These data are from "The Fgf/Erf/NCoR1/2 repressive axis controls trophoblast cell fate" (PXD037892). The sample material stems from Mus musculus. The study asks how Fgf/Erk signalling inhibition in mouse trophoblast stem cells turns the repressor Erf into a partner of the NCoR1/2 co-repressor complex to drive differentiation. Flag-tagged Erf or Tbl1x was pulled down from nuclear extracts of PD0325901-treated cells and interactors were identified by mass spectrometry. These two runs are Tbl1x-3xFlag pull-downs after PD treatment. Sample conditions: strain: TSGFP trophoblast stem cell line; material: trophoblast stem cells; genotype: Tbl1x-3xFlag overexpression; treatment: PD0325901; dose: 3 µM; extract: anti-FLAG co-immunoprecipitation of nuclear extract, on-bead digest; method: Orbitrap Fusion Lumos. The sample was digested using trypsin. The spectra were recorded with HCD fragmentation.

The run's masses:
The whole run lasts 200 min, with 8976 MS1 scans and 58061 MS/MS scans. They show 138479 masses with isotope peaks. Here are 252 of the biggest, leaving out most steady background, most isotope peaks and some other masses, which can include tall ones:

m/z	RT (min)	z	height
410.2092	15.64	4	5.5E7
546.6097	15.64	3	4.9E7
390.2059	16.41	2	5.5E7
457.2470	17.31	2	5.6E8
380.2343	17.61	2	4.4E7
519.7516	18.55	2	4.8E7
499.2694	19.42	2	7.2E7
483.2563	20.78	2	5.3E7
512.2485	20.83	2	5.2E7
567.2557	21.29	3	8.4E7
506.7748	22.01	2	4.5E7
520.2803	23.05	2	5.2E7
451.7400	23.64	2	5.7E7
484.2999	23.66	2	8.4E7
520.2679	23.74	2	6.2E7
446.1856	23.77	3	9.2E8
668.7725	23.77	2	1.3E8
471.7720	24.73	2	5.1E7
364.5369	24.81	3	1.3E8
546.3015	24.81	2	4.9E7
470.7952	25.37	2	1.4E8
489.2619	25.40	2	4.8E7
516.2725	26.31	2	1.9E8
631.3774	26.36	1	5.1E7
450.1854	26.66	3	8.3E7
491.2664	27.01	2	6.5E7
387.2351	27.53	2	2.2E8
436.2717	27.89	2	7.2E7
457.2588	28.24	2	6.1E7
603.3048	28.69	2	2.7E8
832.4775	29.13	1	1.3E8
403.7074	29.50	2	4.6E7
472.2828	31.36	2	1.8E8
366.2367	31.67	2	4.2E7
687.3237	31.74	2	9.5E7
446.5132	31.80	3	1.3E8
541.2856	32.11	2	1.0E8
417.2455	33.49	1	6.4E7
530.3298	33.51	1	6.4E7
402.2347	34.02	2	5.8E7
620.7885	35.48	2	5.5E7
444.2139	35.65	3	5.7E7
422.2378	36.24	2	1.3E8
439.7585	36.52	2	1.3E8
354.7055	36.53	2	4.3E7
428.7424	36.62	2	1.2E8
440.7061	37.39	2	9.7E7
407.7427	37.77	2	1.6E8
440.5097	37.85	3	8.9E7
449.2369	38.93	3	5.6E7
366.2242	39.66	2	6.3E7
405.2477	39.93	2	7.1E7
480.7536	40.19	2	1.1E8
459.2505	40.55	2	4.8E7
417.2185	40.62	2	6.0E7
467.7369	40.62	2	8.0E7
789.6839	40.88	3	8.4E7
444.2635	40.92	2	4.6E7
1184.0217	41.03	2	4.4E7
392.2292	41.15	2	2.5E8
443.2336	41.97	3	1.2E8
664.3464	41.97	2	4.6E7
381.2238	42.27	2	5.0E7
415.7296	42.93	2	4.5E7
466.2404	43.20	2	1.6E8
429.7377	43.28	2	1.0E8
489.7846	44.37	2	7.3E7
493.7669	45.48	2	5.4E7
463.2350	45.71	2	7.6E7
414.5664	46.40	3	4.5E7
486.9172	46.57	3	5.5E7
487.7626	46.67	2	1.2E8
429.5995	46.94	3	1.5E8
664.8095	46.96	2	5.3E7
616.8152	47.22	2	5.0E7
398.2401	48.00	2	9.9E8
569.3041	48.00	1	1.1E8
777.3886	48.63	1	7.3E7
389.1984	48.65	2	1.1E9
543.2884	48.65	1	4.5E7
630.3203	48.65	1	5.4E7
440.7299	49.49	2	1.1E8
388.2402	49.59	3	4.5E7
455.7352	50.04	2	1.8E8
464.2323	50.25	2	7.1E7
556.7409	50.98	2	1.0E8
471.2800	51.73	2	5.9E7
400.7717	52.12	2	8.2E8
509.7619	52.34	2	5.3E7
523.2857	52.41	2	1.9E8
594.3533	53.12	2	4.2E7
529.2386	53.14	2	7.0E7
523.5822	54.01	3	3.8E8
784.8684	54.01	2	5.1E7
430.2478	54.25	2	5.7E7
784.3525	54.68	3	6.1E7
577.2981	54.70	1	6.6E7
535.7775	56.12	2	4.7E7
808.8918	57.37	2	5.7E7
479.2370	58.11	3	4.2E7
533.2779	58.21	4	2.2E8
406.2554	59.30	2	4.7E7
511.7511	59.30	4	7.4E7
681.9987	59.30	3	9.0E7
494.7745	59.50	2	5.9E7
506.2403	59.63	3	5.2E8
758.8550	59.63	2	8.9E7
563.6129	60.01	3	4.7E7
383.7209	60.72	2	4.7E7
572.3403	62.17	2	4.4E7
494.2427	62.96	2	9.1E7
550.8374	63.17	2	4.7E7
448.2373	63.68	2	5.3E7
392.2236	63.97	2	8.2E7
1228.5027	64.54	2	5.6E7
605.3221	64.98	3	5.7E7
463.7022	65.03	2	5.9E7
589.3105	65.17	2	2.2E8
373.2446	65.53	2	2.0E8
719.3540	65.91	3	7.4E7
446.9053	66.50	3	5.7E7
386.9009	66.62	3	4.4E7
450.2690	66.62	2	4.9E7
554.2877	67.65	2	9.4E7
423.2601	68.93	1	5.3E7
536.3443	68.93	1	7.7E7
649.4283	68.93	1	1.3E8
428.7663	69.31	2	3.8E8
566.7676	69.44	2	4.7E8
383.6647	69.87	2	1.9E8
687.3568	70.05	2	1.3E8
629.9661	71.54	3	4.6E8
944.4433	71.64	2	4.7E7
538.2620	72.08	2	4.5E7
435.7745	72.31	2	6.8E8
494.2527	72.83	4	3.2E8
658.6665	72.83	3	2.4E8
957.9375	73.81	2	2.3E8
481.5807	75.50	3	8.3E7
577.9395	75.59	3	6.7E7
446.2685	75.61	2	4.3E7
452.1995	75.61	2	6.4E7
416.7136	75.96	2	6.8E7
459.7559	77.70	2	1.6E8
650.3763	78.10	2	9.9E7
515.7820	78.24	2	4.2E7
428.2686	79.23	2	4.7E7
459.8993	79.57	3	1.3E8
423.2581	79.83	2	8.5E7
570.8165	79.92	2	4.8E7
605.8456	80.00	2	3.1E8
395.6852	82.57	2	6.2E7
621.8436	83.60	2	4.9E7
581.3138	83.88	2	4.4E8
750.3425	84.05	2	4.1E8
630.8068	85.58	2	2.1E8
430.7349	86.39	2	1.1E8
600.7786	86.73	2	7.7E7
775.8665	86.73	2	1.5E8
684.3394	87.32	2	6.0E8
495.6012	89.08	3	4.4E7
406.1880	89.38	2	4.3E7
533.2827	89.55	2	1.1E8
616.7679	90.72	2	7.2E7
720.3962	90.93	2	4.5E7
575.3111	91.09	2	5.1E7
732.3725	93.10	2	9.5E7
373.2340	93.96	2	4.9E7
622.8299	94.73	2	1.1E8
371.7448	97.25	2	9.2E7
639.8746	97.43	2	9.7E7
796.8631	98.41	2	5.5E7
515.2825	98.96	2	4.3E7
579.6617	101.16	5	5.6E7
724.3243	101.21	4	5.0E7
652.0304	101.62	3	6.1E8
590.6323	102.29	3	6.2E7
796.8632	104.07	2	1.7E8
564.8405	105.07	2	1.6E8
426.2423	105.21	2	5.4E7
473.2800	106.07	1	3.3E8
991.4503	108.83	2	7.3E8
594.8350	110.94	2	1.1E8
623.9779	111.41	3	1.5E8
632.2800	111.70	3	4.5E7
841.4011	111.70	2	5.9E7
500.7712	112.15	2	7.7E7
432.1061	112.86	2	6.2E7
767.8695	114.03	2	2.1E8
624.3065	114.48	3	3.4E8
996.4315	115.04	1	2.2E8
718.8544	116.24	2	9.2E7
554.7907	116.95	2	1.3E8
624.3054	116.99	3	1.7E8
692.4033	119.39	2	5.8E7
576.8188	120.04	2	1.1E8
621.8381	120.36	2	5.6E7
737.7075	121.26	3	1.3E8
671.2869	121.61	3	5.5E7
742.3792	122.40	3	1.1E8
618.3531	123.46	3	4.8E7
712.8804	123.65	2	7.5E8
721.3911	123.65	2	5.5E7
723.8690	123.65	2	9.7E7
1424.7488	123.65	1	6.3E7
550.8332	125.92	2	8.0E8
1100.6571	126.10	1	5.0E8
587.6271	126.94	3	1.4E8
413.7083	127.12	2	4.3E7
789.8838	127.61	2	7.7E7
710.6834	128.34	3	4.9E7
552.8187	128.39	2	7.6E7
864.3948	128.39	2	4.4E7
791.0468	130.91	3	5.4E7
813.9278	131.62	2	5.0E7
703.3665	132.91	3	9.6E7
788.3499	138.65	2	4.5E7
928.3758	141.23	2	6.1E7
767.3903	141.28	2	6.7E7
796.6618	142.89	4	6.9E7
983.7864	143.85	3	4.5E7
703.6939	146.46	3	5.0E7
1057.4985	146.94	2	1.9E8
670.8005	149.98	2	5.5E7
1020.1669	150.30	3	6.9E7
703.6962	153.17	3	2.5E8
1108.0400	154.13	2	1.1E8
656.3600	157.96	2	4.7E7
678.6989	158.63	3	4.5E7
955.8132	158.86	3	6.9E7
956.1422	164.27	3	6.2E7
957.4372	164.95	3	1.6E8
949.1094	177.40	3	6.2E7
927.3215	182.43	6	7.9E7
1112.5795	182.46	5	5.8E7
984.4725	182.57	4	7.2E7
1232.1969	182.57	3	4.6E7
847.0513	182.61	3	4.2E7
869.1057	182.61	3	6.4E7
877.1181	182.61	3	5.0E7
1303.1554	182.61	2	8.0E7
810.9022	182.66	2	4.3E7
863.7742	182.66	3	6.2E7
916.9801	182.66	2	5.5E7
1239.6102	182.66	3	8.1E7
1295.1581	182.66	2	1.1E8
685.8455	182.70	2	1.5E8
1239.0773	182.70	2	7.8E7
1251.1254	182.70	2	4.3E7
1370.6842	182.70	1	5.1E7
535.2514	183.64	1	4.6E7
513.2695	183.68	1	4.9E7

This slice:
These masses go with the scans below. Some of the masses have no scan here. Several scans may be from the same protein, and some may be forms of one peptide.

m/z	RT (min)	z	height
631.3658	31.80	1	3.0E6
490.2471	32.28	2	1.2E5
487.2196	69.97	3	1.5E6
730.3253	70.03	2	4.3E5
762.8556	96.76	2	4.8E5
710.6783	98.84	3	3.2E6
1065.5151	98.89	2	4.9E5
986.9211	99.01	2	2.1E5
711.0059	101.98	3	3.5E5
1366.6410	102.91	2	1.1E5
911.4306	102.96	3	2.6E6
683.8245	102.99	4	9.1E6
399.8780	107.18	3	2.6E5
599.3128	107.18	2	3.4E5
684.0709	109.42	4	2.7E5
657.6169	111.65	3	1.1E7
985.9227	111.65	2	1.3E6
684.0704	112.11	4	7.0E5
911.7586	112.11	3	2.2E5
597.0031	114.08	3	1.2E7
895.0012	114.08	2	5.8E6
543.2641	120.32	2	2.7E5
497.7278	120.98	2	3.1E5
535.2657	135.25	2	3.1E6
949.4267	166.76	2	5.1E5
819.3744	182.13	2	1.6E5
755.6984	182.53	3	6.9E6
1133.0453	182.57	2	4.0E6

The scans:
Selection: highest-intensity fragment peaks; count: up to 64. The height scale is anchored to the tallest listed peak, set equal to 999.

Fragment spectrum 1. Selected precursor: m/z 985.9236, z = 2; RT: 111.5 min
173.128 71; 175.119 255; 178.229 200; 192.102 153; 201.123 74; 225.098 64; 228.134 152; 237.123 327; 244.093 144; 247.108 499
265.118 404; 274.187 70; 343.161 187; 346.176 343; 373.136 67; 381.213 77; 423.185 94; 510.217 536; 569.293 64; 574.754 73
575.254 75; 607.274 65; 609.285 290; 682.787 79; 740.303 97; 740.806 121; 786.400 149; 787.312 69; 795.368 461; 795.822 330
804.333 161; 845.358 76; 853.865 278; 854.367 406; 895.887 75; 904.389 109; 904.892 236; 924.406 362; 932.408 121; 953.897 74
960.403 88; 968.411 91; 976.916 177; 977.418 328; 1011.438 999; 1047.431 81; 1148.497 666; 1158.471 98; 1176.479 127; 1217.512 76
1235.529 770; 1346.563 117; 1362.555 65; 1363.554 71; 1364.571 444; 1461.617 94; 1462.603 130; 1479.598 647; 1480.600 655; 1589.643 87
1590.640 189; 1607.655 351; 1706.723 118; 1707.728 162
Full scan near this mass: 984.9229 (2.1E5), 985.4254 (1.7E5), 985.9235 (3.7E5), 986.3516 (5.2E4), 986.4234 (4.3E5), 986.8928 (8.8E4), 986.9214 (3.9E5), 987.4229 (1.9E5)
Putative peptide: YTVQDESHSEWVSC[Methylthio]VR, very strong, 99%
Assigned peaks: 173.128 (internal-TV-CO) | 175.119 (y1) | 201.123 (internal-TV) | 225.098 (internal-SH) | 228.134 (internal-VQ) | 237.123 (a2) | 244.093 (internal-QD) | 247.108 (b2-H2O) | 265.118 (b2) | 274.187 (y2) | 343.161 (internal-VQD) | 346.176 (b3-H2O) | 373.136 (internal-QDE) | 423.185 (y3) | 510.217 (y4) | 574.754 (y9++) | 575.254 (y9++ 13C) | 607.274 (b5) | 609.285 (y5) | 682.787 (y11++) | 740.303 (y12++) | 740.806 (y12++ 13C) | 795.368 (y6) | 795.822 (y13-NH3++) | 804.333 (y13++) | 845.358 (y14-NH3++) | 853.865 (y14++) | 854.367 (y14++ 13C) | 904.389 (y15++) | 924.406 (y7) | 932.408 (a8) | 960.403 (b8) | 976.916 (precursor-H2O++) | 977.418 (precursor-H2O++ 13C) | 1011.438 (y8) | 1047.431 (b9) | 1148.497 (y9) | 1158.471 (b10-H2O) | 1176.479 (b10) | 1217.512 (y10-H2O) | 1235.529 (y10) | 1346.563 (y11-H2O) | 1362.555 (b11) | 1363.554 (b11 13C) | 1364.571 (y11) | 1461.617 (b12) | 1479.598 (y12) | 1480.600 (y12 13C) | 1589.643 (y13-H2O) | 1590.640 (y13-NH3) | 1607.655 (y13) | 1706.723 (y14) | 1707.728 (y14 13C)

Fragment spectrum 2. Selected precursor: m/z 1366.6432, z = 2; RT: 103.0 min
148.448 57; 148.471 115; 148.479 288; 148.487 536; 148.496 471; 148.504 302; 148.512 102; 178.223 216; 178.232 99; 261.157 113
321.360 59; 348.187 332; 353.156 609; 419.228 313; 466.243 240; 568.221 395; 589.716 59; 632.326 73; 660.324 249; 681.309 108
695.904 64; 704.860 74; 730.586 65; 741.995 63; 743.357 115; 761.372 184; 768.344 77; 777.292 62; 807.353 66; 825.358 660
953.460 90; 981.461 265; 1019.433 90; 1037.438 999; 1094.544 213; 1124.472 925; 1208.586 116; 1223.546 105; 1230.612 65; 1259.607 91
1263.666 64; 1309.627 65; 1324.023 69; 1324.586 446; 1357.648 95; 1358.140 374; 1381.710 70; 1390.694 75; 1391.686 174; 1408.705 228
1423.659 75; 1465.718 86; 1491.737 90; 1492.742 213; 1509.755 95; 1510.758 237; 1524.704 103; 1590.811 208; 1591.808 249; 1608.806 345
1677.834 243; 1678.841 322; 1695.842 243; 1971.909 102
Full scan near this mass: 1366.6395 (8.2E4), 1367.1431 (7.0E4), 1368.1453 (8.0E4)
Putative peptide: TNHIGHTGYLNTVTVSPDGSLC[Methylthio]ASGGK, very strong, 99%
Assigned peaks: 261.157 (y3) | 348.187 (y4) | 353.156 (b3) | 419.228 (y5) | 466.243 (b4) | 568.221 (y6) | 632.326 (a6) | 660.324 (b6) | 681.309 (y7) | 704.860 (b13++) | 743.357 (b7-H2O) | 761.372 (b7) | 768.344 (y8) | 807.353 (y9-H2O) | 825.358 (y9) | 953.460 (a9) | 981.461 (b9) | 1019.433 (y11-H2O) | 1037.438 (y11) | 1094.544 (b10) | 1124.472 (y12) | 1208.586 (b11) | 1223.546 (y13) | 1309.627 (b12) | 1324.586 (y14) | 1357.648 (precursor-H2O++) | 1358.140 (precursor-NH3++) | 1390.694 (b13-H2O) | 1391.686 (b13-NH3) | 1408.705 (b13) | 1423.659 (y15) | 1491.737 (b14-H2O) | 1492.742 (b14-NH3) | 1509.755 (b14) | 1524.704 (y16) | 1590.811 (b15-H2O) | 1591.808 (b15-NH3) | 1608.806 (b15) | 1677.834 (b16-H2O) | 1678.841 (b16-NH3) | 1695.842 (b16) | 1971.909 (y20)

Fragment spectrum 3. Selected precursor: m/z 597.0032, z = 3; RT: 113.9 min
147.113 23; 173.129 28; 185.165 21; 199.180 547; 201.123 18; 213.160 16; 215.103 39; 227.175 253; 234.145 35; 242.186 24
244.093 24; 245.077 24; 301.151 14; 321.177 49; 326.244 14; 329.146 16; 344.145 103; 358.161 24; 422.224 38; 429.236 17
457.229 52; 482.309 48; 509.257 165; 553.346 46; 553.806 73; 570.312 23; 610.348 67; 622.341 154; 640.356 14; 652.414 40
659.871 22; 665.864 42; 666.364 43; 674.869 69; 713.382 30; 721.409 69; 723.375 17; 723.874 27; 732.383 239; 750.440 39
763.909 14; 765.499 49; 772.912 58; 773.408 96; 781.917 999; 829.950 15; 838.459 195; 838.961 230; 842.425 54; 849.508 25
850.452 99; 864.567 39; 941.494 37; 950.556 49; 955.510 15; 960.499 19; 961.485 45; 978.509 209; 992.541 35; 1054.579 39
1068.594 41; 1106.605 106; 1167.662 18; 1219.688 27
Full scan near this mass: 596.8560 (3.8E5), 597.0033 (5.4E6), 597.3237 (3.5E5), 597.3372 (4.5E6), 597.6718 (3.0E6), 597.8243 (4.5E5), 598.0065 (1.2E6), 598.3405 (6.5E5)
Putative peptide: IIVDELKQEVISTSSK, very strong, 99%
Assigned peaks: 147.113 (y1) | 173.129 (internal-IS-CO) | 185.165 (internal-IV-CO) | 199.180 (a2) | 201.123 (internal-IS) | 213.160 (internal-IV) | 215.103 (internal-VD) | 227.175 (b2) | 234.145 (y2) | 242.186 (internal-LK) | 245.077 (internal-DE) | 321.177 (y3) | 326.244 (b3) | 344.145 (internal-VDE) | 358.161 (internal-DEL) | 422.224 (y4) | 429.236 (internal-EVIS) | 457.229 (internal-IVDE) | 509.257 (y5) | 553.806 (y10++) | 570.312 (b5) | 610.348 (y11++) | 622.341 (y6) | 665.864 (y12-H2O++) | 666.364 (y12-H2O++ 13C) | 674.869 (y12++) | 721.409 (y7) | 723.375 (y13-H2O++) | 723.874 (y13-NH3++) | 732.383 (y13++) | 772.912 (y14-H2O++) | 773.408 (y14-NH3++) | 781.917 (y14++) | 829.950 (y15-NH3++) | 838.459 (y15++) | 838.961 (y15++ 13C) | 850.452 (y8) | 960.499 (y9-H2O) | 961.485 (y9-NH3) | 978.509 (y9) | 1068.594 (b9) | 1106.605 (y10) | 1167.662 (b10) | 1219.688 (y11)

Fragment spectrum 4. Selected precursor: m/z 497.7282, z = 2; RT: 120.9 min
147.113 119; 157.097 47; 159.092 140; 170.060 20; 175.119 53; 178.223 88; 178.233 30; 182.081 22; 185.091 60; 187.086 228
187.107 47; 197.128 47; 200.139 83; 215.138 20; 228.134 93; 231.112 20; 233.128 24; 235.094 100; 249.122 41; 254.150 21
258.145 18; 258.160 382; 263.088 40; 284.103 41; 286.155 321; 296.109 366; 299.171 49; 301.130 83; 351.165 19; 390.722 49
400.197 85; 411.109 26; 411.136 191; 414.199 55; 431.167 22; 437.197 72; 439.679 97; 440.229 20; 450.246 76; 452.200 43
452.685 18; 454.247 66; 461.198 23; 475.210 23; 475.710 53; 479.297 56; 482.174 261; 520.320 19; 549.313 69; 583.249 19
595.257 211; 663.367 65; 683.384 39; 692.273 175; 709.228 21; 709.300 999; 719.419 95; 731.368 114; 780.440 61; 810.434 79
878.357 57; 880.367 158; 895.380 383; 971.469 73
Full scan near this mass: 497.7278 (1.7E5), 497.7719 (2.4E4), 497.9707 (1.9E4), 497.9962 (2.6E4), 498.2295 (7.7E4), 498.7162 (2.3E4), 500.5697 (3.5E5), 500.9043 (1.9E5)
Putative peptide: VWNLAN[Deamidated]C[Methylthio]K, very strong, 99%
Assigned peaks: 147.113 (y1) | 159.092 (imm. W) | 200.139 (internal-NL-CO) | 228.134 (internal-NL) | 258.160 (a2) | 286.155 (b2) | 296.109 (y2) | 299.171 (internal-NLA) | 301.130 (internal-WN) | 400.197 (b3) | 411.136 (y3) | 414.199 (internal-NLAN[Deamidated]) | 439.679 (y7-NH3++) | 482.174 (y4) | 595.257 (y5) | 692.273 (y6-NH3) | 709.300 (y6) | 878.357 (y7-NH3) | 895.380 (y7)

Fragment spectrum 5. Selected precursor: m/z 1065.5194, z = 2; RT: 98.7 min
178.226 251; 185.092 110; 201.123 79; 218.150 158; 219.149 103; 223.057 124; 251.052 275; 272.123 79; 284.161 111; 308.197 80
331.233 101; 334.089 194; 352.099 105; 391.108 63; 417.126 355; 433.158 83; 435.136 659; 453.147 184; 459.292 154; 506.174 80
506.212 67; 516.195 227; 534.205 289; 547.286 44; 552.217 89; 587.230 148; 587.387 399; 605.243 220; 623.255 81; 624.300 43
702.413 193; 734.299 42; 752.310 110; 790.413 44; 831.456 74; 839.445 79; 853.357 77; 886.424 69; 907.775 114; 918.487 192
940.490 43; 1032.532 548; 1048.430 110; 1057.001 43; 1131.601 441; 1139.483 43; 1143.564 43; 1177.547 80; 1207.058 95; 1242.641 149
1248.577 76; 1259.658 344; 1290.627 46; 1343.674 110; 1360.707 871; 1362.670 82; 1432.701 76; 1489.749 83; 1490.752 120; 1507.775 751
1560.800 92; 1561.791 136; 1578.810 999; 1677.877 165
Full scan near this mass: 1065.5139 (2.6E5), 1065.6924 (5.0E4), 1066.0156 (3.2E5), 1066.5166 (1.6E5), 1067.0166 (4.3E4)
Putative peptide: TC[Methylthio]TTVAFTQVNSEDKGALAK, strong, 90%
Assigned peaks: 201.123 (y2-NH3) | 218.150 (y2) | 223.057 (a2) | 251.052 (b2) | 331.233 (y3) | 334.089 (b3-H2O) | 352.099 (b3) | 435.136 (b4-H2O) | 453.147 (b4) | 459.292 (y5) | 534.205 (b5-H2O) | 552.217 (b5) | 587.387 (y6) | 605.243 (b6-H2O) | 623.255 (b6) | 702.413 (y7) | 752.310 (b7-H2O) | 831.456 (y8) | 839.445 (y16++) | 853.357 (b8-H2O) | 918.487 (y9) | 940.490 (y18++) | 1032.532 (y10) | 1057.001 (precursor-NH3++) | 1131.601 (y11) | 1242.641 (y12-NH3) | 1259.658 (y12) | 1343.674 (y13-NH3) | 1360.707 (y13) | 1490.752 (y14-NH3) | 1507.775 (y14) | 1560.800 (y15-H2O) | 1561.791 (y15-NH3) | 1578.810 (y15) | 1677.877 (y16)

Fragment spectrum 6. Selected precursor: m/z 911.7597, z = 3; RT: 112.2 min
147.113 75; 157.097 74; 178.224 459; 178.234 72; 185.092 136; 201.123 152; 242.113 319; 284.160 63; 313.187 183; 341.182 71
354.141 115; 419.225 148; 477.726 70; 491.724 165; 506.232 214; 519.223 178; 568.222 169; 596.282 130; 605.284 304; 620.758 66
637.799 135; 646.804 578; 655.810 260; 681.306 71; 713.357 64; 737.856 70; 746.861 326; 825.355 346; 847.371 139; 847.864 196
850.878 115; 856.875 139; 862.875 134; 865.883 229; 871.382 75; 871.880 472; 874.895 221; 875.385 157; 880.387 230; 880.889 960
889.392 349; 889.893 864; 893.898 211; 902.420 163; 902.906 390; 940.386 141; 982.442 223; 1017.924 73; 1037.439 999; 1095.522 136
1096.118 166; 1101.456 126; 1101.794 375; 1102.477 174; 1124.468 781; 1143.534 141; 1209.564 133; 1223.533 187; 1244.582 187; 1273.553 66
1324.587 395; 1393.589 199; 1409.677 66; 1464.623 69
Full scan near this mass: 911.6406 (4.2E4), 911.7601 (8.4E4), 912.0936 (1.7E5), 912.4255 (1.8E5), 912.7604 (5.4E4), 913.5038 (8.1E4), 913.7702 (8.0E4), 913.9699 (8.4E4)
Against scan 2, this peptide measures about 0.99 Da heavier. Recurring here: that scan's y5, y6, y7, y9, y11, y12, y13 and y14. Moved by the same mass: scan 2's b3 to 354.141, b9 to 982.442, b10 to 1095.522, b11 to 1209.564, b13 to 1409.677.
Putative peptide: TN[Deamidated]HIGHTGYLNTVTVSPDGSLC[Methylthio]ASGGK, strong, 95%
Assigned peaks: 147.113 (y1) | 157.097 (internal-SP-CO) | 185.092 (internal-SP) | 201.123 (internal-TV) | 284.160 (internal-VSP) | 354.141 (b3) | 419.225 (y5) | 491.724 (b9++) | 506.232 (b5-H2O) | 519.223 (y11++) | 568.222 (y6) | 596.282 (b11-H2O++) | 605.284 (b11++) | 646.804 (b12-H2O++) | 655.810 (b12++) | 681.306 (y7) | 746.861 (b14-H2O++) | 825.355 (y9) | 940.386 (y10) | 982.442 (b9) | 1037.439 (y11) | 1095.522 (b10) | 1124.468 (y12) | 1209.564 (b11) | 1223.533 (y13) | 1324.587 (y14) | 1409.677 (b13)

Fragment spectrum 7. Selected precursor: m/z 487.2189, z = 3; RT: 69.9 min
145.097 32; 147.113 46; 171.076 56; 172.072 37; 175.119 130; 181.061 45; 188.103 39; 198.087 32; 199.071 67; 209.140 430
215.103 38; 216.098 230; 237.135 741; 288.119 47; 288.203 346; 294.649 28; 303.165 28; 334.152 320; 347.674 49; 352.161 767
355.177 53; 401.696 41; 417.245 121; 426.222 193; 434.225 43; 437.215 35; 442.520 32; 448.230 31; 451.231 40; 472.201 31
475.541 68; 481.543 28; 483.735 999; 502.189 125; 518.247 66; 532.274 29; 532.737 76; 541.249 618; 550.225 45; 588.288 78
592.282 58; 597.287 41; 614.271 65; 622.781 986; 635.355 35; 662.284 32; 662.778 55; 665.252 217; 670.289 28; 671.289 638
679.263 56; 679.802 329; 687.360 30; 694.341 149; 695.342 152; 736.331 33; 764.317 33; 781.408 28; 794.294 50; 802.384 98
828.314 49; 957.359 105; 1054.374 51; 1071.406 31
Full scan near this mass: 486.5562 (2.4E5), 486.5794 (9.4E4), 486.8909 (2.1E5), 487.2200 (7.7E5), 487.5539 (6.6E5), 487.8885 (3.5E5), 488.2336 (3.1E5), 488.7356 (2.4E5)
Putative peptide: TNYN[Deamidated]DRYDEIR, very strong, 99%
Assigned peaks: 175.119 (y1) | 188.103 (a2) | 198.087 (b2-H2O) | 199.071 (b2-NH3) | 216.098 (b2) | 288.203 (y2) | 417.245 (y3) | 426.222 (y6++) | 481.543 (precursor-NH3+++) | 483.735 (y7++) | 532.274 (y4) | 532.737 (y8-NH3++) | 541.249 (y8++) | 550.225 (internal-YN[Deamidated]DR) | 614.271 (y9-NH3++) | 622.781 (y9++) | 671.289 (y10-NH3++) | 679.802 (y10++) | 695.342 (y5)

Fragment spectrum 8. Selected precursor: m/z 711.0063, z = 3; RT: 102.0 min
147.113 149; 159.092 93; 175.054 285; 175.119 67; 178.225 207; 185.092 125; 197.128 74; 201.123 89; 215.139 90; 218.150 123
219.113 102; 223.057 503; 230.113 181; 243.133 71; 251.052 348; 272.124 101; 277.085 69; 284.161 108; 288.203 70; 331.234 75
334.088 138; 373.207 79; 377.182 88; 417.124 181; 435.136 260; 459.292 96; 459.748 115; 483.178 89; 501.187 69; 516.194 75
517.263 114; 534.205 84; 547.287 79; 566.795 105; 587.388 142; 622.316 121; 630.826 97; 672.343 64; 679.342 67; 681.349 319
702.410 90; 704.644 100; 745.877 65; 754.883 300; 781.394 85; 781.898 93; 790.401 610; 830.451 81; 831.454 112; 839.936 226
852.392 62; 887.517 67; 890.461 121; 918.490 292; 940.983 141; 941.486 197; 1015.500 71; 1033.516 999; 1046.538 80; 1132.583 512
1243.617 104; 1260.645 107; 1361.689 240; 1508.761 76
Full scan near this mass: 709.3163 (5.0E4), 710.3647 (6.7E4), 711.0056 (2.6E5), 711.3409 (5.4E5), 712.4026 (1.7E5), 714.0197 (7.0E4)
Against scan 5, this peptide measures about 0.97 Da heavier. Shared peaks include scan 5's b2, y2, y3, y5, y6, y7, y8 and y9. Shifted by that mass: that scan's y10 to 1033.516, y11 to 1132.583, y12 to 1260.645, y13 to 1361.689, y14 to 1508.761.
Putative peptide: TC[Methylthio]TTVAFTQVN[Deamidated]SEDKGALAK, very strong, 99%
Assigned peaks: 147.113 (y1) | 201.123 (y2-NH3) | 218.150 (y2) | 219.113 (internal-AF) | 223.057 (a2) | 230.113 (internal-TQ) | 251.052 (b2) | 331.234 (y3) | 334.088 (b3-H2O) | 373.207 (internal-TTVA) | 377.182 (internal-FTQ) | 435.136 (b4-H2O) | 459.292 (y5) | 459.748 (y9++) | 517.263 (y10++) | 534.205 (b5-H2O) | 566.795 (y11++) | 587.388 (y6) | 622.316 (y12-NH3++) | 630.826 (y12++) | 672.343 (y13-H2O++) | 681.349 (y13++) | 702.410 (y7) | 745.877 (y14-H2O++) | 754.883 (y14++) | 781.394 (y15-H2O++) | 781.898 (y15-H2O++ 13C) | 790.401 (y15++) | 831.454 (y8) | 839.936 (y16++) | 890.461 (y17++) | 918.490 (y9) | 940.983 (y18++) | 941.486 (y18++ 13C) | 1033.516 (y10) | 1132.583 (y11) | 1243.617 (y12-NH3) | 1260.645 (y12) | 1361.689 (y13) | 1508.761 (y14)

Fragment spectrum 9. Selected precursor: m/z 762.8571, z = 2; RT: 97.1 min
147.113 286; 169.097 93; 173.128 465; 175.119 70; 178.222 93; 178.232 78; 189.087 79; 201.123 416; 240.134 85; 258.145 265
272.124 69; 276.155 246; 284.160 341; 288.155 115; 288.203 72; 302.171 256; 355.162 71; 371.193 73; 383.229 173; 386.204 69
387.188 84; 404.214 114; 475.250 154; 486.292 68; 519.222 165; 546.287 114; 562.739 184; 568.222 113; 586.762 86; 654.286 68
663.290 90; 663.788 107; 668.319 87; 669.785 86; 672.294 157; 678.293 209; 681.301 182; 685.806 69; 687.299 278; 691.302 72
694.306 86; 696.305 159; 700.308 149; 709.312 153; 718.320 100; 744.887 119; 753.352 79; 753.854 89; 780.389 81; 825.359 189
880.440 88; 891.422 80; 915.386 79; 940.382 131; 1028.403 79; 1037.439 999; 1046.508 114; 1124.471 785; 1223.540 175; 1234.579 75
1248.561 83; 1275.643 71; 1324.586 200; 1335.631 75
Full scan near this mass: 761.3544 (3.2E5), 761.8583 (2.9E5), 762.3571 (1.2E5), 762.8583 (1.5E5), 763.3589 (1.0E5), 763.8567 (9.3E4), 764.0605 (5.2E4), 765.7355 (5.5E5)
Relative to scan 2, the neutral mass is about 1207.57 Da lighter. The peaks in common include that scan's y6, y7, y9, y11, y12, y13 and y14.
Putative peptide: TVTVSPDGSLC[Methylthio]ASGGK, very strong, 99%
Assigned peaks: 147.113 (y1) | 173.128 (a2) | 201.123 (b2) | 240.134 (internal-GSL-H2O) | 258.145 (internal-GSL) | 284.160 (b3-H2O) | 288.155 (internal-TVS) | 302.171 (b3) | 383.229 (b4-H2O) | 519.222 (y11++) | 562.739 (y12++) | 568.222 (y6) | 654.286 (y14-NH3++) | 663.290 (y7-H2O) | 681.301 (y7) | 753.854 (precursor-H2O++) | 825.359 (y9) | 940.382 (y10) | 1037.439 (y11) | 1124.471 (y12) | 1223.540 (y13) | 1324.586 (y14)

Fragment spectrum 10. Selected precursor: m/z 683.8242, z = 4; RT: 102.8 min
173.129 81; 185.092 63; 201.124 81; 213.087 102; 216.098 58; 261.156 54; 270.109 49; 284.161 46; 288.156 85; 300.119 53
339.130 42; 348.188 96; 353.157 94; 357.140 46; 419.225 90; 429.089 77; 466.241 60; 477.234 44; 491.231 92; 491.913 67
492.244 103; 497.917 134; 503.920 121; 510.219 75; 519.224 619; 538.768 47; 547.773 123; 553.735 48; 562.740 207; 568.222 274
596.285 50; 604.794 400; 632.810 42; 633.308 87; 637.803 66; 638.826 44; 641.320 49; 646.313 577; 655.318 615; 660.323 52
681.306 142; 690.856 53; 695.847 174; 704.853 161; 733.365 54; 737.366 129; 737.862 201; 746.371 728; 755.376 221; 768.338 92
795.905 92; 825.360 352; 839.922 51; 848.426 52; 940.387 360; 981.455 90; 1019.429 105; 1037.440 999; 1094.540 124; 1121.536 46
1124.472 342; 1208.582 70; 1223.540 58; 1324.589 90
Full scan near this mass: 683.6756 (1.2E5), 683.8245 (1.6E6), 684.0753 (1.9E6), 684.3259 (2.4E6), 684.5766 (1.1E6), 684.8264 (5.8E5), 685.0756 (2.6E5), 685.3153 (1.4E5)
The same neutral mass as scan 2, in a different charge state and at about the same time. Shared peaks include that scan's y6, y7, y8, y9, y11, y12, y13 and y14.
Putative peptide: TNHIGHTGYLNTVTVSPDGSLC[Methylthio]ASGGK, very strong, 99%
Assigned peaks: 173.129 (internal-TV-CO) | 185.092 (internal-SP) | 201.124 (internal-TV) | 213.087 (internal-PD) | 216.098 (b2) | 261.156 (y3) | 270.109 (internal-PDG) | 284.161 (internal-VSP) | 288.156 (internal-TVS) | 300.119 (internal-SPD) | 348.188 (y4) | 353.157 (b3) | 357.140 (internal-SPDG) | 419.225 (y5) | 466.241 (b4) | 491.231 (b9++) | 492.244 (internal-YLNT) | 503.920 (b14+++) | 510.219 (y11-H2O++) | 519.224 (y11++) | 538.768 (b10-H2O++) | 547.773 (b10++) | 553.735 (y12-H2O++) | 562.740 (y12++) | 568.222 (y6) | 596.285 (b11-NH3++) | 604.794 (b11++) | 646.313 (b12-H2O++) | 655.318 (b12++) | 660.323 (b6) | 681.306 (y7) | 695.847 (b13-H2O++) | 704.853 (b13++) | 746.371 (b14-H2O++) | 755.376 (b14++) | 768.338 (y8) | 795.905 (b15-H2O++) | 825.360 (y9) | 839.922 (b16-NH3++) | 848.426 (b16++) | 940.387 (y10) | 981.455 (b9) | 1019.429 (y11-H2O) | 1037.440 (y11) | 1094.540 (b10) | 1124.472 (y12) | 1208.582 (b11) | 1223.540 (y13) | 1324.589 (y14)

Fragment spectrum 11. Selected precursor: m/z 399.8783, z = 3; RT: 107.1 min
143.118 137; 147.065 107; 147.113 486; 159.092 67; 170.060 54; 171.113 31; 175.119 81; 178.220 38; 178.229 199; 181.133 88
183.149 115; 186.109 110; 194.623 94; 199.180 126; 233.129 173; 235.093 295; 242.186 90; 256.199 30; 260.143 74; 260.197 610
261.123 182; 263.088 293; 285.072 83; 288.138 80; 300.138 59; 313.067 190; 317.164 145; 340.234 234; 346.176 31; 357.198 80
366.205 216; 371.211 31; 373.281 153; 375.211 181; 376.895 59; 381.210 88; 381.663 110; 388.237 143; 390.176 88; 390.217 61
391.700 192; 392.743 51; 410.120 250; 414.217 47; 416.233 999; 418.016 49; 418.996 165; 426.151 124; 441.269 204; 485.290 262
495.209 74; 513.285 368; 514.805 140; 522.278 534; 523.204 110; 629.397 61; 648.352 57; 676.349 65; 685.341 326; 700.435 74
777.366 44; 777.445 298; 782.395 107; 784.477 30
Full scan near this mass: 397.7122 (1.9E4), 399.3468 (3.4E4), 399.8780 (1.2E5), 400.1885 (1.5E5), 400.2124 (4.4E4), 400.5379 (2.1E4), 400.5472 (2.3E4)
Putative peptide: KMGVPYC[Methylthio]IIK, very strong, 99%
Assigned peaks: 147.113 (y1) | 233.129 (internal-PY-CO) | 235.093 (internal-C[Methylthio]I-CO) | 242.186 (y2-H2O) | 260.143 (b2) | 260.197 (y2) | 261.123 (internal-PY) | 263.088 (internal-C[Methylthio]I) | 285.072 (internal-YC[Methylthio]-CO) | 288.138 (internal-MGV) | 300.138 (b3-NH3) | 313.067 (internal-YC[Methylthio]) | 317.164 (b3) | 373.281 (y3) | 388.237 (a4) | 391.700 (y6++) | 410.120 (internal-PYC[Methylthio]) | 416.233 (b4) | 426.151 (internal-YC[Methylthio]I) | 485.290 (a5) | 513.285 (b5) | 522.278 (y4) | 523.204 (internal-PYC[Methylthio]I) | 648.352 (a6) | 676.349 (b6) | 685.341 (y5) | 782.395 (y6)

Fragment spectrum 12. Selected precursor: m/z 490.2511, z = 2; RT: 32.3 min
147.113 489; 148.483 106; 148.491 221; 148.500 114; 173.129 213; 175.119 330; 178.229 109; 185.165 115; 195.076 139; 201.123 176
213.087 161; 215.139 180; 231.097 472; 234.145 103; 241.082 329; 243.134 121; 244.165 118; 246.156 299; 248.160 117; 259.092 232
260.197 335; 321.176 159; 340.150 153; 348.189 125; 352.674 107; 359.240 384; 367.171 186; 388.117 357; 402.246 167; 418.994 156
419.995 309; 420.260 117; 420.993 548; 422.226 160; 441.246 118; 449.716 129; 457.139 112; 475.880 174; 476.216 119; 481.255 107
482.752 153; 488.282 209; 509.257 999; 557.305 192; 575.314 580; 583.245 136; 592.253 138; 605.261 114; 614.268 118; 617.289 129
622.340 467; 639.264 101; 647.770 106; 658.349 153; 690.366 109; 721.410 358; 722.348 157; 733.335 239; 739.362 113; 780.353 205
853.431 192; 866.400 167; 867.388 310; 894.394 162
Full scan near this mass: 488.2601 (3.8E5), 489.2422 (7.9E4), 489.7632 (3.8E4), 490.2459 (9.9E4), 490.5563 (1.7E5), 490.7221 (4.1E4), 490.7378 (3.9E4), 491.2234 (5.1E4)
Against scan 3, this peptide measures about 809.50 Da lighter. Shared peaks include that scan's y1, y2, y3, y4, y5, y6 and y7. Moved by the same mass: that scan's b9 to 259.092 (b2 here).
Putative peptide: Q[Deamidated]EVISTSSK, very strong, 99%
Assigned peaks: 147.113 (y1) | 231.097 (a2) | 234.145 (y2) | 241.082 (b2-H2O) | 259.092 (b2) | 321.176 (y3) | 340.150 (b3-H2O) | 422.226 (y4) | 509.257 (y5) | 622.340 (y6) | 721.410 (y7)

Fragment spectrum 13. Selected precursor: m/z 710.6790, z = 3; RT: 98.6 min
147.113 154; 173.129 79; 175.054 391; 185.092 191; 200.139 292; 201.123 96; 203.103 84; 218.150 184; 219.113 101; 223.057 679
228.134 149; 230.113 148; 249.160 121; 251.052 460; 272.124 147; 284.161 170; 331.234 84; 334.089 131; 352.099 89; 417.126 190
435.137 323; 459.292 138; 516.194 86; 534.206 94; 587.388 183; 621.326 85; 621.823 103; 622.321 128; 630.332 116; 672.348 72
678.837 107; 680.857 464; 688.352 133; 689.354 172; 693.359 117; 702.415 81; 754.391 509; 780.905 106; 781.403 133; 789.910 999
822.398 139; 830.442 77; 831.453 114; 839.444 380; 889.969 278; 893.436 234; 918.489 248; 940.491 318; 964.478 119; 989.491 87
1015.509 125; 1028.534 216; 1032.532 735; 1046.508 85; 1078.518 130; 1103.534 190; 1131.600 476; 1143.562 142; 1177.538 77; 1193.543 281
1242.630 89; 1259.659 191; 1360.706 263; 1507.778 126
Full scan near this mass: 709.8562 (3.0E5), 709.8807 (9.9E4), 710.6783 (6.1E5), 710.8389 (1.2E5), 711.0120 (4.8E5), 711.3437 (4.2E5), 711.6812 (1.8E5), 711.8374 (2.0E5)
Same neutral mass as scan 5, in a different charge state and at about the same time. Shared peaks include that scan's y9, y10, y11, y12, y13, y14, y16++ and y18++.
Putative peptide: TC[Methylthio]TTVAFTQVNSEDKGALAK, very strong, 99%
Assigned peaks: 147.113 (y1) | 185.092 (internal-TT-H2O) | 200.139 (y2-H2O) | 201.123 (y2-NH3) | 203.103 (internal-TT) | 218.150 (y2) | 219.113 (internal-AF) | 223.057 (a2) | 228.134 (internal-QV) | 230.113 (internal-TQ) | 251.052 (b2) | 331.234 (y3) | 334.089 (b3-H2O) | 352.099 (b3) | 435.137 (b4-H2O) | 459.292 (y5) | 534.206 (b5-H2O) | 587.388 (y6) | 621.326 (y12-H2O++) | 621.823 (y12-NH3++) | 622.321 (y12-NH3++ 13C) | 630.332 (y12++) | 672.348 (y13-NH3++) | 680.857 (y13++) | 702.415 (y7) | 754.391 (y14++) | 780.905 (y15-H2O++) | 781.403 (y15-NH3++) | 789.910 (y15++) | 830.442 (y16-H2O++) | 831.453 (y8) | 839.444 (y16++) | 889.969 (y17++) | 918.489 (y9) | 940.491 (y18++) | 1015.509 (y10-NH3) | 1032.532 (y10) | 1131.600 (y11) | 1242.630 (y12-NH3) | 1259.659 (y12) | 1360.706 (y13) | 1507.778 (y14)

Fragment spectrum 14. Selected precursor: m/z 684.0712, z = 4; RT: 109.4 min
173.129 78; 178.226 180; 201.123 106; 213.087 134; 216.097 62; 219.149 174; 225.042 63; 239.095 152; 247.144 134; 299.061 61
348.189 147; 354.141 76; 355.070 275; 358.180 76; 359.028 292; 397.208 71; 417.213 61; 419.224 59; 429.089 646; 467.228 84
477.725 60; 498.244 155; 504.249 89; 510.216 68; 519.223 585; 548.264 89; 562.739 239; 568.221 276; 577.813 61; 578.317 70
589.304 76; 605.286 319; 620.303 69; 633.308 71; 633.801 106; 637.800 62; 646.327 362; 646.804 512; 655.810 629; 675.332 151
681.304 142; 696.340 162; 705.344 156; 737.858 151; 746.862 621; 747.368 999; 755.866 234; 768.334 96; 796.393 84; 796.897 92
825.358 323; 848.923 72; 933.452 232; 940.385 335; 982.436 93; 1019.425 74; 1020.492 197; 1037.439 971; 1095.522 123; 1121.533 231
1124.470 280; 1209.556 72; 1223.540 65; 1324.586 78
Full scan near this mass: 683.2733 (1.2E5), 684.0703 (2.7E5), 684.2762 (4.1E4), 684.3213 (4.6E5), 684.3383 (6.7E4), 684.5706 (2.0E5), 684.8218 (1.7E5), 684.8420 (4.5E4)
Same neutral mass as scan 6, in a different charge state, but 3 min earlier. Recurring here: that scan's y7, y9, y10, y11, y11++, y12, y13 and y14.
Putative peptide: TN[Deamidated]HIGHTGYLNTVTVSPDGSLC[Methylthio]ASGGK, strong, 90%
Assigned peaks: 173.129 (internal-TV-CO) | 201.123 (internal-TV) | 213.087 (internal-PD) | 216.097 (internal-NT) | 348.189 (y4) | 354.141 (b3) | 419.224 (y5) | 467.228 (b4) | 504.249 (b14+++) | 510.216 (y11-H2O++) | 519.223 (y11++) | 548.264 (b10++) | 562.739 (y12++) | 568.221 (y6) | 605.286 (b11++) | 646.804 (b12-H2O++) | 655.810 (b12++) | 681.304 (y7) | 696.340 (b13-H2O++) | 705.344 (b13++) | 746.862 (b14-H2O++) | 747.368 (b14-H2O++ 13C) | 755.866 (b14++) | 768.334 (y8) | 796.393 (b15-H2O++) | 796.897 (b15-H2O++ 13C) | 825.358 (y9) | 848.923 (b16++) | 940.385 (y10) | 982.436 (b9) | 1019.425 (y11-H2O) | 1037.439 (y11) | 1095.522 (b10) | 1124.470 (y12) | 1209.556 (b11) | 1223.540 (y13) | 1324.586 (y14)

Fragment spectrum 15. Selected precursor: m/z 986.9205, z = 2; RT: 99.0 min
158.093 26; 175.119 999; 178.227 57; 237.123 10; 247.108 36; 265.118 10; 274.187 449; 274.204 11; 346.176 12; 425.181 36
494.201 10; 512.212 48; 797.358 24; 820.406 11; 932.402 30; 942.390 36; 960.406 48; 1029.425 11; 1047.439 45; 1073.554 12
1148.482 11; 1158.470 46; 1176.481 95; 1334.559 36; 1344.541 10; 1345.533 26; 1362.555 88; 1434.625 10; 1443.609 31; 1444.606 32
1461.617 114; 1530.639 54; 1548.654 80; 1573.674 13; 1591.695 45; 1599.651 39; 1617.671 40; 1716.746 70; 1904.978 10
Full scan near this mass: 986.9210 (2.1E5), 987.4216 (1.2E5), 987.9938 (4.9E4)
Compared with scan 1, this peptide measures about 1.99 Da heavier. Shared peaks include that scan's b2, b8, b9, b10, b11, b12, y1 and y2. Moved by the same mass: that scan's y3 to 425.181, y4 to 512.212, y6 to 797.358.
Putative peptide: YTVQDESHSEWVSC[Trioxidation]VR, strong, 85%
Assigned peaks: 158.093 (y1-NH3) | 175.119 (y1) | 237.123 (a2) | 247.108 (b2-H2O) | 265.118 (b2) | 274.187 (y2) | 346.176 (b3-H2O) | 425.181 (y3) | 494.201 (y4-H2O) | 512.212 (y4) | 797.358 (y6) | 942.390 (b8-H2O) | 960.406 (b8) | 1029.425 (b9-H2O) | 1047.439 (b9) | 1148.482 (a10) | 1158.470 (b10-H2O) | 1176.481 (b10) | 1334.559 (a11) | 1344.541 (b11-H2O) | 1345.533 (b11-NH3) | 1362.555 (b11) | 1443.609 (b12-H2O) | 1444.606 (b12-NH3) | 1461.617 (b12) | 1530.639 (b13-H2O) | 1548.654 (b13)

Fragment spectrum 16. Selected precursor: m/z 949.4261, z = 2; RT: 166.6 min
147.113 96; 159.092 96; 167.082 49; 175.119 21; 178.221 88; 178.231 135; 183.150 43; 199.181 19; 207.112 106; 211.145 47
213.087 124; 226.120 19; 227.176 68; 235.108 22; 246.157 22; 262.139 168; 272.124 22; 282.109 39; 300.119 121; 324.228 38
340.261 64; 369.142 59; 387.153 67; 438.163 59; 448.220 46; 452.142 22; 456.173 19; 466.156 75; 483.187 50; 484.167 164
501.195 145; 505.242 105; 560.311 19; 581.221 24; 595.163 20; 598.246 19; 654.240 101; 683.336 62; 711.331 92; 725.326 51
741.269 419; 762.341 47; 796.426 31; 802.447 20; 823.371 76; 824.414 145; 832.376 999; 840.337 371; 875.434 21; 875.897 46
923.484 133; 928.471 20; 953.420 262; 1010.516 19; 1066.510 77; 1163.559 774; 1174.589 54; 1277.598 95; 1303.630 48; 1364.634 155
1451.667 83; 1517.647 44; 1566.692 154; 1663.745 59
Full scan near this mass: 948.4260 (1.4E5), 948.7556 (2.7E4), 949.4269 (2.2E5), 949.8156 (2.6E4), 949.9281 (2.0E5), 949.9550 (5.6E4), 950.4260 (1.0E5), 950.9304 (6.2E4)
Putative peptide: FSPN[Deamidated]SSNPIIVSC[Methylthio]GWDK, very strong, 99%
Assigned peaks: 147.113 (y1) | 159.092 (imm. W) | 183.150 (internal-PI-CO) | 199.181 (internal-II-CO) | 207.112 (a2) | 211.145 (internal-PI) | 213.087 (internal-PN[Deamidated]) | 227.176 (internal-II) | 235.108 (b2) | 262.139 (y2) | 282.109 (internal-SPN[Deamidated]-H2O) | 300.119 (internal-SPN[Deamidated]) | 324.228 (internal-PII) | 387.153 (internal-SPN[Deamidated]S) | 448.220 (y3) | 501.195 (internal-PN[Deamidated]SSN) | 505.242 (y4) | 598.246 (internal-PN[Deamidated]SSNP) | 654.240 (y5) | 741.269 (y6) | 823.371 (y15-H2O++) | 832.376 (y15++) | 840.337 (y7) | 875.897 (y16++) | 953.420 (y8) | 1066.510 (y9) | 1163.559 (y10) | 1277.598 (y11) | 1364.634 (y12) | 1451.667 (y13) | 1566.692 (y14) | 1663.745 (y15)

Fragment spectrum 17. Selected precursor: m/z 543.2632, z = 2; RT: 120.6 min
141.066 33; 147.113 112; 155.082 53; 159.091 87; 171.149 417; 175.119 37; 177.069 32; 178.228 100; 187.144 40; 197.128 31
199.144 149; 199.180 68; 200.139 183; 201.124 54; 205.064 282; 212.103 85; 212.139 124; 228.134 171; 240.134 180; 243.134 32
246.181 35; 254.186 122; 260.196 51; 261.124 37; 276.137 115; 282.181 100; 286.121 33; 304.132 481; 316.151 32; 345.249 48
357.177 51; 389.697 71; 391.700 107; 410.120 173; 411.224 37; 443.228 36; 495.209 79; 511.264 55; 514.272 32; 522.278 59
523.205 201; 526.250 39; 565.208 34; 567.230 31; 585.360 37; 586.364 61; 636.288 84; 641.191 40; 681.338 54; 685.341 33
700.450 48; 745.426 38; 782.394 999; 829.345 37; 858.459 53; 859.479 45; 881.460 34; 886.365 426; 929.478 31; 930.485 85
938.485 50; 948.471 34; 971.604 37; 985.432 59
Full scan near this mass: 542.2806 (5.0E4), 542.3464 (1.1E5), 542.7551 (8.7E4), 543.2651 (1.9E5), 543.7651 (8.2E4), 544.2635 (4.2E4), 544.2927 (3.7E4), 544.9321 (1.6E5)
Against scan 11, this peptide measures about 112.10 Da lighter. Recurring here: that scan's y1, y2, y4, y5, y6 and y6++. Moved by the same mass: scan 11's b3 to 205.064 (b2 here), b4 to 304.132 (b3 here).
Putative peptide: M[Oxidation]GVPYC[Methylthio]IIK, very strong, 99%
Assigned peaks: 141.066 (b2-CH4SO) | 147.113 (y1) | 177.069 (a2) | 205.064 (b2) | 240.134 (b3-CH4SO) | 260.196 (y2) | 276.137 (a3) | 286.121 (b3-H2O) | 304.132 (b3) | 391.700 (y6++) | 410.120 (internal-PYC[Methylthio]) | 511.264 (precursor-CH4SO++) | 522.278 (y4) | 523.205 (internal-PYC[Methylthio]I) | 636.288 (internal-PYC[Methylthio]II) | 685.341 (y5) | 782.394 (y6) | 881.460 (y7) | 938.485 (y8)

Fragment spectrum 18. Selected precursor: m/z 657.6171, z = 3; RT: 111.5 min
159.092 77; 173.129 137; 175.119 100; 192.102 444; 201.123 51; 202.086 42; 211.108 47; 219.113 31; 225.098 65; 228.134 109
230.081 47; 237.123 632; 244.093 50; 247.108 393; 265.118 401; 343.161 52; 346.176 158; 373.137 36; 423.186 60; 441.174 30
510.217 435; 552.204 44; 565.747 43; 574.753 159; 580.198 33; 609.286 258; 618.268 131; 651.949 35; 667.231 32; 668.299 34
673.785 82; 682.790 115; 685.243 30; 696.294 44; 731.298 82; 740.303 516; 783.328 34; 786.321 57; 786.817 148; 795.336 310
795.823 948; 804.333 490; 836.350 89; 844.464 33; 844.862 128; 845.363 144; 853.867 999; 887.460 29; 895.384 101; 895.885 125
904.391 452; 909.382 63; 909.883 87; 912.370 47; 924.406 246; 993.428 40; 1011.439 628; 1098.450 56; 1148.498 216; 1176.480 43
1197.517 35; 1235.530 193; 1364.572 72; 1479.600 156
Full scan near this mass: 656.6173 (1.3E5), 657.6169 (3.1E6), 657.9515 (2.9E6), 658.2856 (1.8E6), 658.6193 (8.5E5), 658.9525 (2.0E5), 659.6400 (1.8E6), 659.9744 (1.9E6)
The same neutral mass as scan 1, at another charge and at about the same time. Shared peaks include scan 1's y10, y11, y11++, y12, y12++, y13++, y14++ and y15++.
Putative peptide: YTVQDESHSEWVSC[Methylthio]VR, very strong, 99%
Assigned peaks: 159.092 (imm. W) | 173.129 (internal-TV-CO) | 175.119 (y1) | 201.123 (internal-TV) | 225.098 (internal-SH) | 228.134 (internal-VQ) | 237.123 (a2) | 244.093 (internal-QD) | 247.108 (b2-H2O) | 265.118 (b2) | 343.161 (internal-VQD) | 346.176 (b3-H2O) | 373.137 (internal-QDE) | 423.186 (y3) | 441.174 (internal-ESHS) | 510.217 (y4) | 565.747 (y9-H2O++) | 574.753 (y9++) | 609.286 (y5) | 618.268 (y10++) | 673.785 (y11-H2O++) | 682.790 (y11++) | 731.298 (y12-H2O++) | 740.303 (y12++) | 795.823 (y13-NH3++) | 804.333 (y13++) | 844.862 (y14-H2O++) | 845.363 (y14-H2O++ 13C) | 853.867 (y14++) | 895.384 (y15-H2O++) | 895.885 (y15-NH3++) | 904.391 (y15++) | 924.406 (y7) | 993.428 (y8-H2O) | 1011.439 (y8) | 1148.498 (y9) | 1176.480 (b10) | 1235.530 (y10) | 1364.572 (y11) | 1479.600 (y12)

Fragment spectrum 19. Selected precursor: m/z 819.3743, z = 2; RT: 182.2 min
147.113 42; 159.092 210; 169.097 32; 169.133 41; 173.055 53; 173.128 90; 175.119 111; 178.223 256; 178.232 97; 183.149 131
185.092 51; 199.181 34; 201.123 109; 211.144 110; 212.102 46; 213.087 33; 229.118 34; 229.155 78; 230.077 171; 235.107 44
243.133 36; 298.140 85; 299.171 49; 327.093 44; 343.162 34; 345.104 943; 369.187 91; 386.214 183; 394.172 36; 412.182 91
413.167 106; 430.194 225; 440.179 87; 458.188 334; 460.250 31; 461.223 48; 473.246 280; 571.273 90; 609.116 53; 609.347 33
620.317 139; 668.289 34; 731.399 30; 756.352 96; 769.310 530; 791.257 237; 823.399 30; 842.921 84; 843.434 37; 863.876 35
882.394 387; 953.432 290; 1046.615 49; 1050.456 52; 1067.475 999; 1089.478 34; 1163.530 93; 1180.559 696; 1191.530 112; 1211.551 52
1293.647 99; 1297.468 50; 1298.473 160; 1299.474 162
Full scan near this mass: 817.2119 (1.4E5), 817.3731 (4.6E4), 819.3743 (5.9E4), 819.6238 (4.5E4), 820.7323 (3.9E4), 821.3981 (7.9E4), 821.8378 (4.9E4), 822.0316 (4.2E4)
Putative peptide: DGGDIINALC[Methylthio]FSPNR, very strong, 99%
Assigned peaks: 173.055 (b2) | 175.119 (y1) | 185.092 (internal-SP) | 201.123 (internal-DI-CO) | 212.102 (internal-PN) | 229.118 (internal-DI) | 230.077 (b3) | 235.107 (internal-FS) | 299.171 (internal-INA) | 327.093 (b4-H2O) | 343.162 (internal-GGDI) | 345.104 (b4) | 369.187 (y3-NH3) | 386.214 (y3) | 430.194 (a5) | 440.179 (b5-H2O) | 458.188 (b5) | 473.246 (y4) | 571.273 (b6) | 620.317 (y5) | 668.289 (b7-NH3) | 756.352 (b8) | 769.310 (y6) | 882.394 (y7) | 953.432 (y8) | 1050.456 (y9-NH3) | 1067.475 (y9) | 1163.530 (y10-NH3) | 1180.559 (y10) | 1293.647 (y11)

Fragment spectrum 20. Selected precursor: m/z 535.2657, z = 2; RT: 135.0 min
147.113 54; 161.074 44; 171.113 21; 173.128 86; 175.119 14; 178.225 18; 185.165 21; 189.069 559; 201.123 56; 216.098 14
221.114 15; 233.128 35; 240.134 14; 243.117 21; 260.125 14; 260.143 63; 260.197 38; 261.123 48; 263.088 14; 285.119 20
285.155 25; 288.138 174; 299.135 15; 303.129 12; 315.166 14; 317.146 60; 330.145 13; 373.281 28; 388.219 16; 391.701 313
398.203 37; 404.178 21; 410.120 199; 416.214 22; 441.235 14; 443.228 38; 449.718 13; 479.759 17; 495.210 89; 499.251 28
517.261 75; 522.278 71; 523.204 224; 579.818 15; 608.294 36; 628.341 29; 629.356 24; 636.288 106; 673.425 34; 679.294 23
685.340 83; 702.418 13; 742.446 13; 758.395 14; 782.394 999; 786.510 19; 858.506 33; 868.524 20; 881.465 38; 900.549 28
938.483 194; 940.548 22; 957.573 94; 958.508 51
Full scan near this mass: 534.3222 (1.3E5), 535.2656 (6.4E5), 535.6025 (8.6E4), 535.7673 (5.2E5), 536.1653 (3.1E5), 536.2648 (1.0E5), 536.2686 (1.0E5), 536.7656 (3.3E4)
Against scan 17, the neutral mass is about 15.99 Da lighter. Recurring here: that scan's y1, y2, y4, y5, y6, y6++, y7 and y8. Moved by the same mass: scan 17's b2 to 189.069, b3 to 288.138.
Putative peptide: MGVPYC[Methylthio]IIK, very strong, 99%
Assigned peaks: 147.113 (y1) | 161.074 (a2) | 189.069 (b2) | 233.128 (internal-PY-CO) | 260.143 (a3) | 260.197 (y2) | 261.123 (internal-PY) | 263.088 (internal-C[Methylthio]I) | 288.138 (b3) | 373.281 (y3) | 391.701 (y6++) | 410.120 (internal-PYC[Methylthio]) | 441.235 (y7++) | 522.278 (y4) | 523.204 (internal-PYC[Methylthio]I) | 636.288 (internal-PYC[Methylthio]II) | 685.340 (y5) | 782.394 (y6) | 881.465 (y7) | 938.483 (y8)

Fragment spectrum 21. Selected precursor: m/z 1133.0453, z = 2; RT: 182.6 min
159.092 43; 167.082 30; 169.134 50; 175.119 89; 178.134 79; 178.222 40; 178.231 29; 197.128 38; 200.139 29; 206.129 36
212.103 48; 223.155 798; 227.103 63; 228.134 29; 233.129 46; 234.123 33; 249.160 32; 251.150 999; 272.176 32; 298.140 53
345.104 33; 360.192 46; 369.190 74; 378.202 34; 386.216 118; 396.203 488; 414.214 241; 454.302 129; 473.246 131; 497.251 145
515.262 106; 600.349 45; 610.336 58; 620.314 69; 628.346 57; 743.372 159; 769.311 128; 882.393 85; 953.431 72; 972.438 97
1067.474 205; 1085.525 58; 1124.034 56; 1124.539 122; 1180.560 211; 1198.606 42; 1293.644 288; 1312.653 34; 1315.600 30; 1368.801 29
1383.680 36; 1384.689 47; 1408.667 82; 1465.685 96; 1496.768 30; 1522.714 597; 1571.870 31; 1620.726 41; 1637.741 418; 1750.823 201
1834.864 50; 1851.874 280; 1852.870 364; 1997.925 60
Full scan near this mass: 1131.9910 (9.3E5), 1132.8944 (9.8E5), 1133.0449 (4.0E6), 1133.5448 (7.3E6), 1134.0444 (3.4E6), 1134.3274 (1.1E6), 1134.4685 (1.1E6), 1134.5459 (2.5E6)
Relative to scan 19, the neutral mass is about 627.34 Da heavier. The peaks in common include scan 19's y4, y5, y6, y7, y8, y9, y10 and y11. Shifted by that mass: that scan's b4 to 972.438 (b9 here), b5 to 1085.525 (b10 here), b6 to 1198.606 (b11 here), b8 to 1383.680 (b13 here).
Putative peptide: HLYTLDGGDIINALC[Methylthio]FSPNR, very strong, 99%
Assigned peaks: 175.119 (y1) | 200.139 (internal-IN-CO) | 212.103 (internal-PN) | 223.155 (a2) | 228.134 (internal-IN) | 251.150 (b2) | 345.104 (internal-DGGD) | 360.192 (internal-LYT-H2O) | 369.190 (y3-NH3) | 378.202 (internal-LYT) | 386.216 (y3) | 396.203 (b3-H2O) | 414.214 (b3) | 473.246 (y4) | 497.251 (b4-H2O) | 515.262 (b4) | 600.349 (a5) | 610.336 (b5-H2O) | 620.314 (y5) | 628.346 (b5) | 743.372 (b6) | 769.311 (y6) | 882.393 (y7) | 953.431 (y8) | 972.438 (b9) | 1067.474 (y9) | 1085.525 (b10) | 1124.034 (precursor-H2O++) | 1124.539 (precursor-NH3++) | 1180.560 (y10) | 1198.606 (b11) | 1293.644 (y11) | 1312.653 (b12) | 1383.680 (b13) | 1384.689 (b13 13C) | 1408.667 (y12) | 1465.685 (y13) | 1496.768 (b14) | 1522.714 (y14) | 1620.726 (y15-NH3) | 1637.741 (y15) | 1750.823 (y16) | 1851.874 (y17) | 1852.870 (y17 13C) | 1997.925 (y18-NH3)

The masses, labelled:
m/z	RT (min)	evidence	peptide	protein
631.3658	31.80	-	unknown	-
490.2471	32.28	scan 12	Q[Deamidated]EVISTSSK	Rack1
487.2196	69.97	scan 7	TNYN[Deamidated]DRYDEIR	Rpl7a
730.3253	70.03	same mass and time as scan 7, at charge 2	TNYN[Deamidated]DRYDEIR	Rpl7a
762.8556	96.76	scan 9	TVTVSPDGSLC[Methylthio]ASGGK	Rack1
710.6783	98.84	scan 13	TC[Methylthio]TTVAFTQVNSEDKGALAK	Rpl7a
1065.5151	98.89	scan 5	TC[Methylthio]TTVAFTQVNSEDKGALAK	Rpl7a
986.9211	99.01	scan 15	YTVQDESHSEWVSC[Trioxidation]VR	Rack1
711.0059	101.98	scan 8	TC[Methylthio]TTVAFTQVN[Deamidated]SEDKGALAK	Rpl7a
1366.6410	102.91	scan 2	TNHIGHTGYLNTVTVSPDGSLC[Methylthio]ASGGK	Rack1
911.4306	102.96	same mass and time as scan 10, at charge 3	TNHIGHTGYLNTVTVSPDGSLC[Methylthio]ASGGK	Rack1
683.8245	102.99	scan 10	TNHIGHTGYLNTVTVSPDGSLC[Methylthio]ASGGK	Rack1
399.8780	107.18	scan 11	KMGVPYC[Methylthio]IIK	Rpl7a
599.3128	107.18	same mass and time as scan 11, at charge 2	KMGVPYC[Methylthio]IIK	Rpl7a
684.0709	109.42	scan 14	TN[Deamidated]HIGHTGYLNTVTVSPDGSLC[Methylthio]ASGGK	Rack1
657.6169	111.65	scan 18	YTVQDESHSEWVSC[Methylthio]VR	Rack1
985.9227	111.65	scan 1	YTVQDESHSEWVSC[Methylthio]VR	Rack1
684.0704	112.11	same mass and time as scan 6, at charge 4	TN[Deamidated]HIGHTGYLNTVTVSPDGSLC[Methylthio]ASGGK	Rack1
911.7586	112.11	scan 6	TN[Deamidated]HIGHTGYLNTVTVSPDGSLC[Methylthio]ASGGK	Rack1
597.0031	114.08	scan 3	IIVDELKQEVISTSSK	Rack1
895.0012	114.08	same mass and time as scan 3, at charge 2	IIVDELKQEVISTSSK	Rack1
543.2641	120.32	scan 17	M[Oxidation]GVPYC[Methylthio]IIK	Rpl7a
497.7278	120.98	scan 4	VWNLAN[Deamidated]C[Methylthio]K	Rack1
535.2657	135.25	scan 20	MGVPYC[Methylthio]IIK	Rpl7a
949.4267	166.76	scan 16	FSPN[Deamidated]SSNPIIVSC[Methylthio]GWDK	Rack1
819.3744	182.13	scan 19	DGGDIINALC[Methylthio]FSPNR	Rack1
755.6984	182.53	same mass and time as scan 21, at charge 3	HLYTLDGGDIINALC[Methylthio]FSPNR	Rack1
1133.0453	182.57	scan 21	HLYTLDGGDIINALC[Methylthio]FSPNR	Rack1

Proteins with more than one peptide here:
- Scans 1, 2, 3, 4, 6, 9, 10, 12, 14, 15, 16, 18, 19 and 21: 9 peptides of Small ribosomal subunit protein RACK1 (Rack1, P68040). These scans cover residues 140-172, 176-183, 186-212, 226-245 and 265-280 of its 317 residues.
- Scans 5, 7, 8, 11, 13, 17 and 20: 4 peptides of Large ribosomal subunit protein eL8 (Rpl7a, P12970). These scans cover residues 176-185, 198-217 and 224-234 of its 266 residues.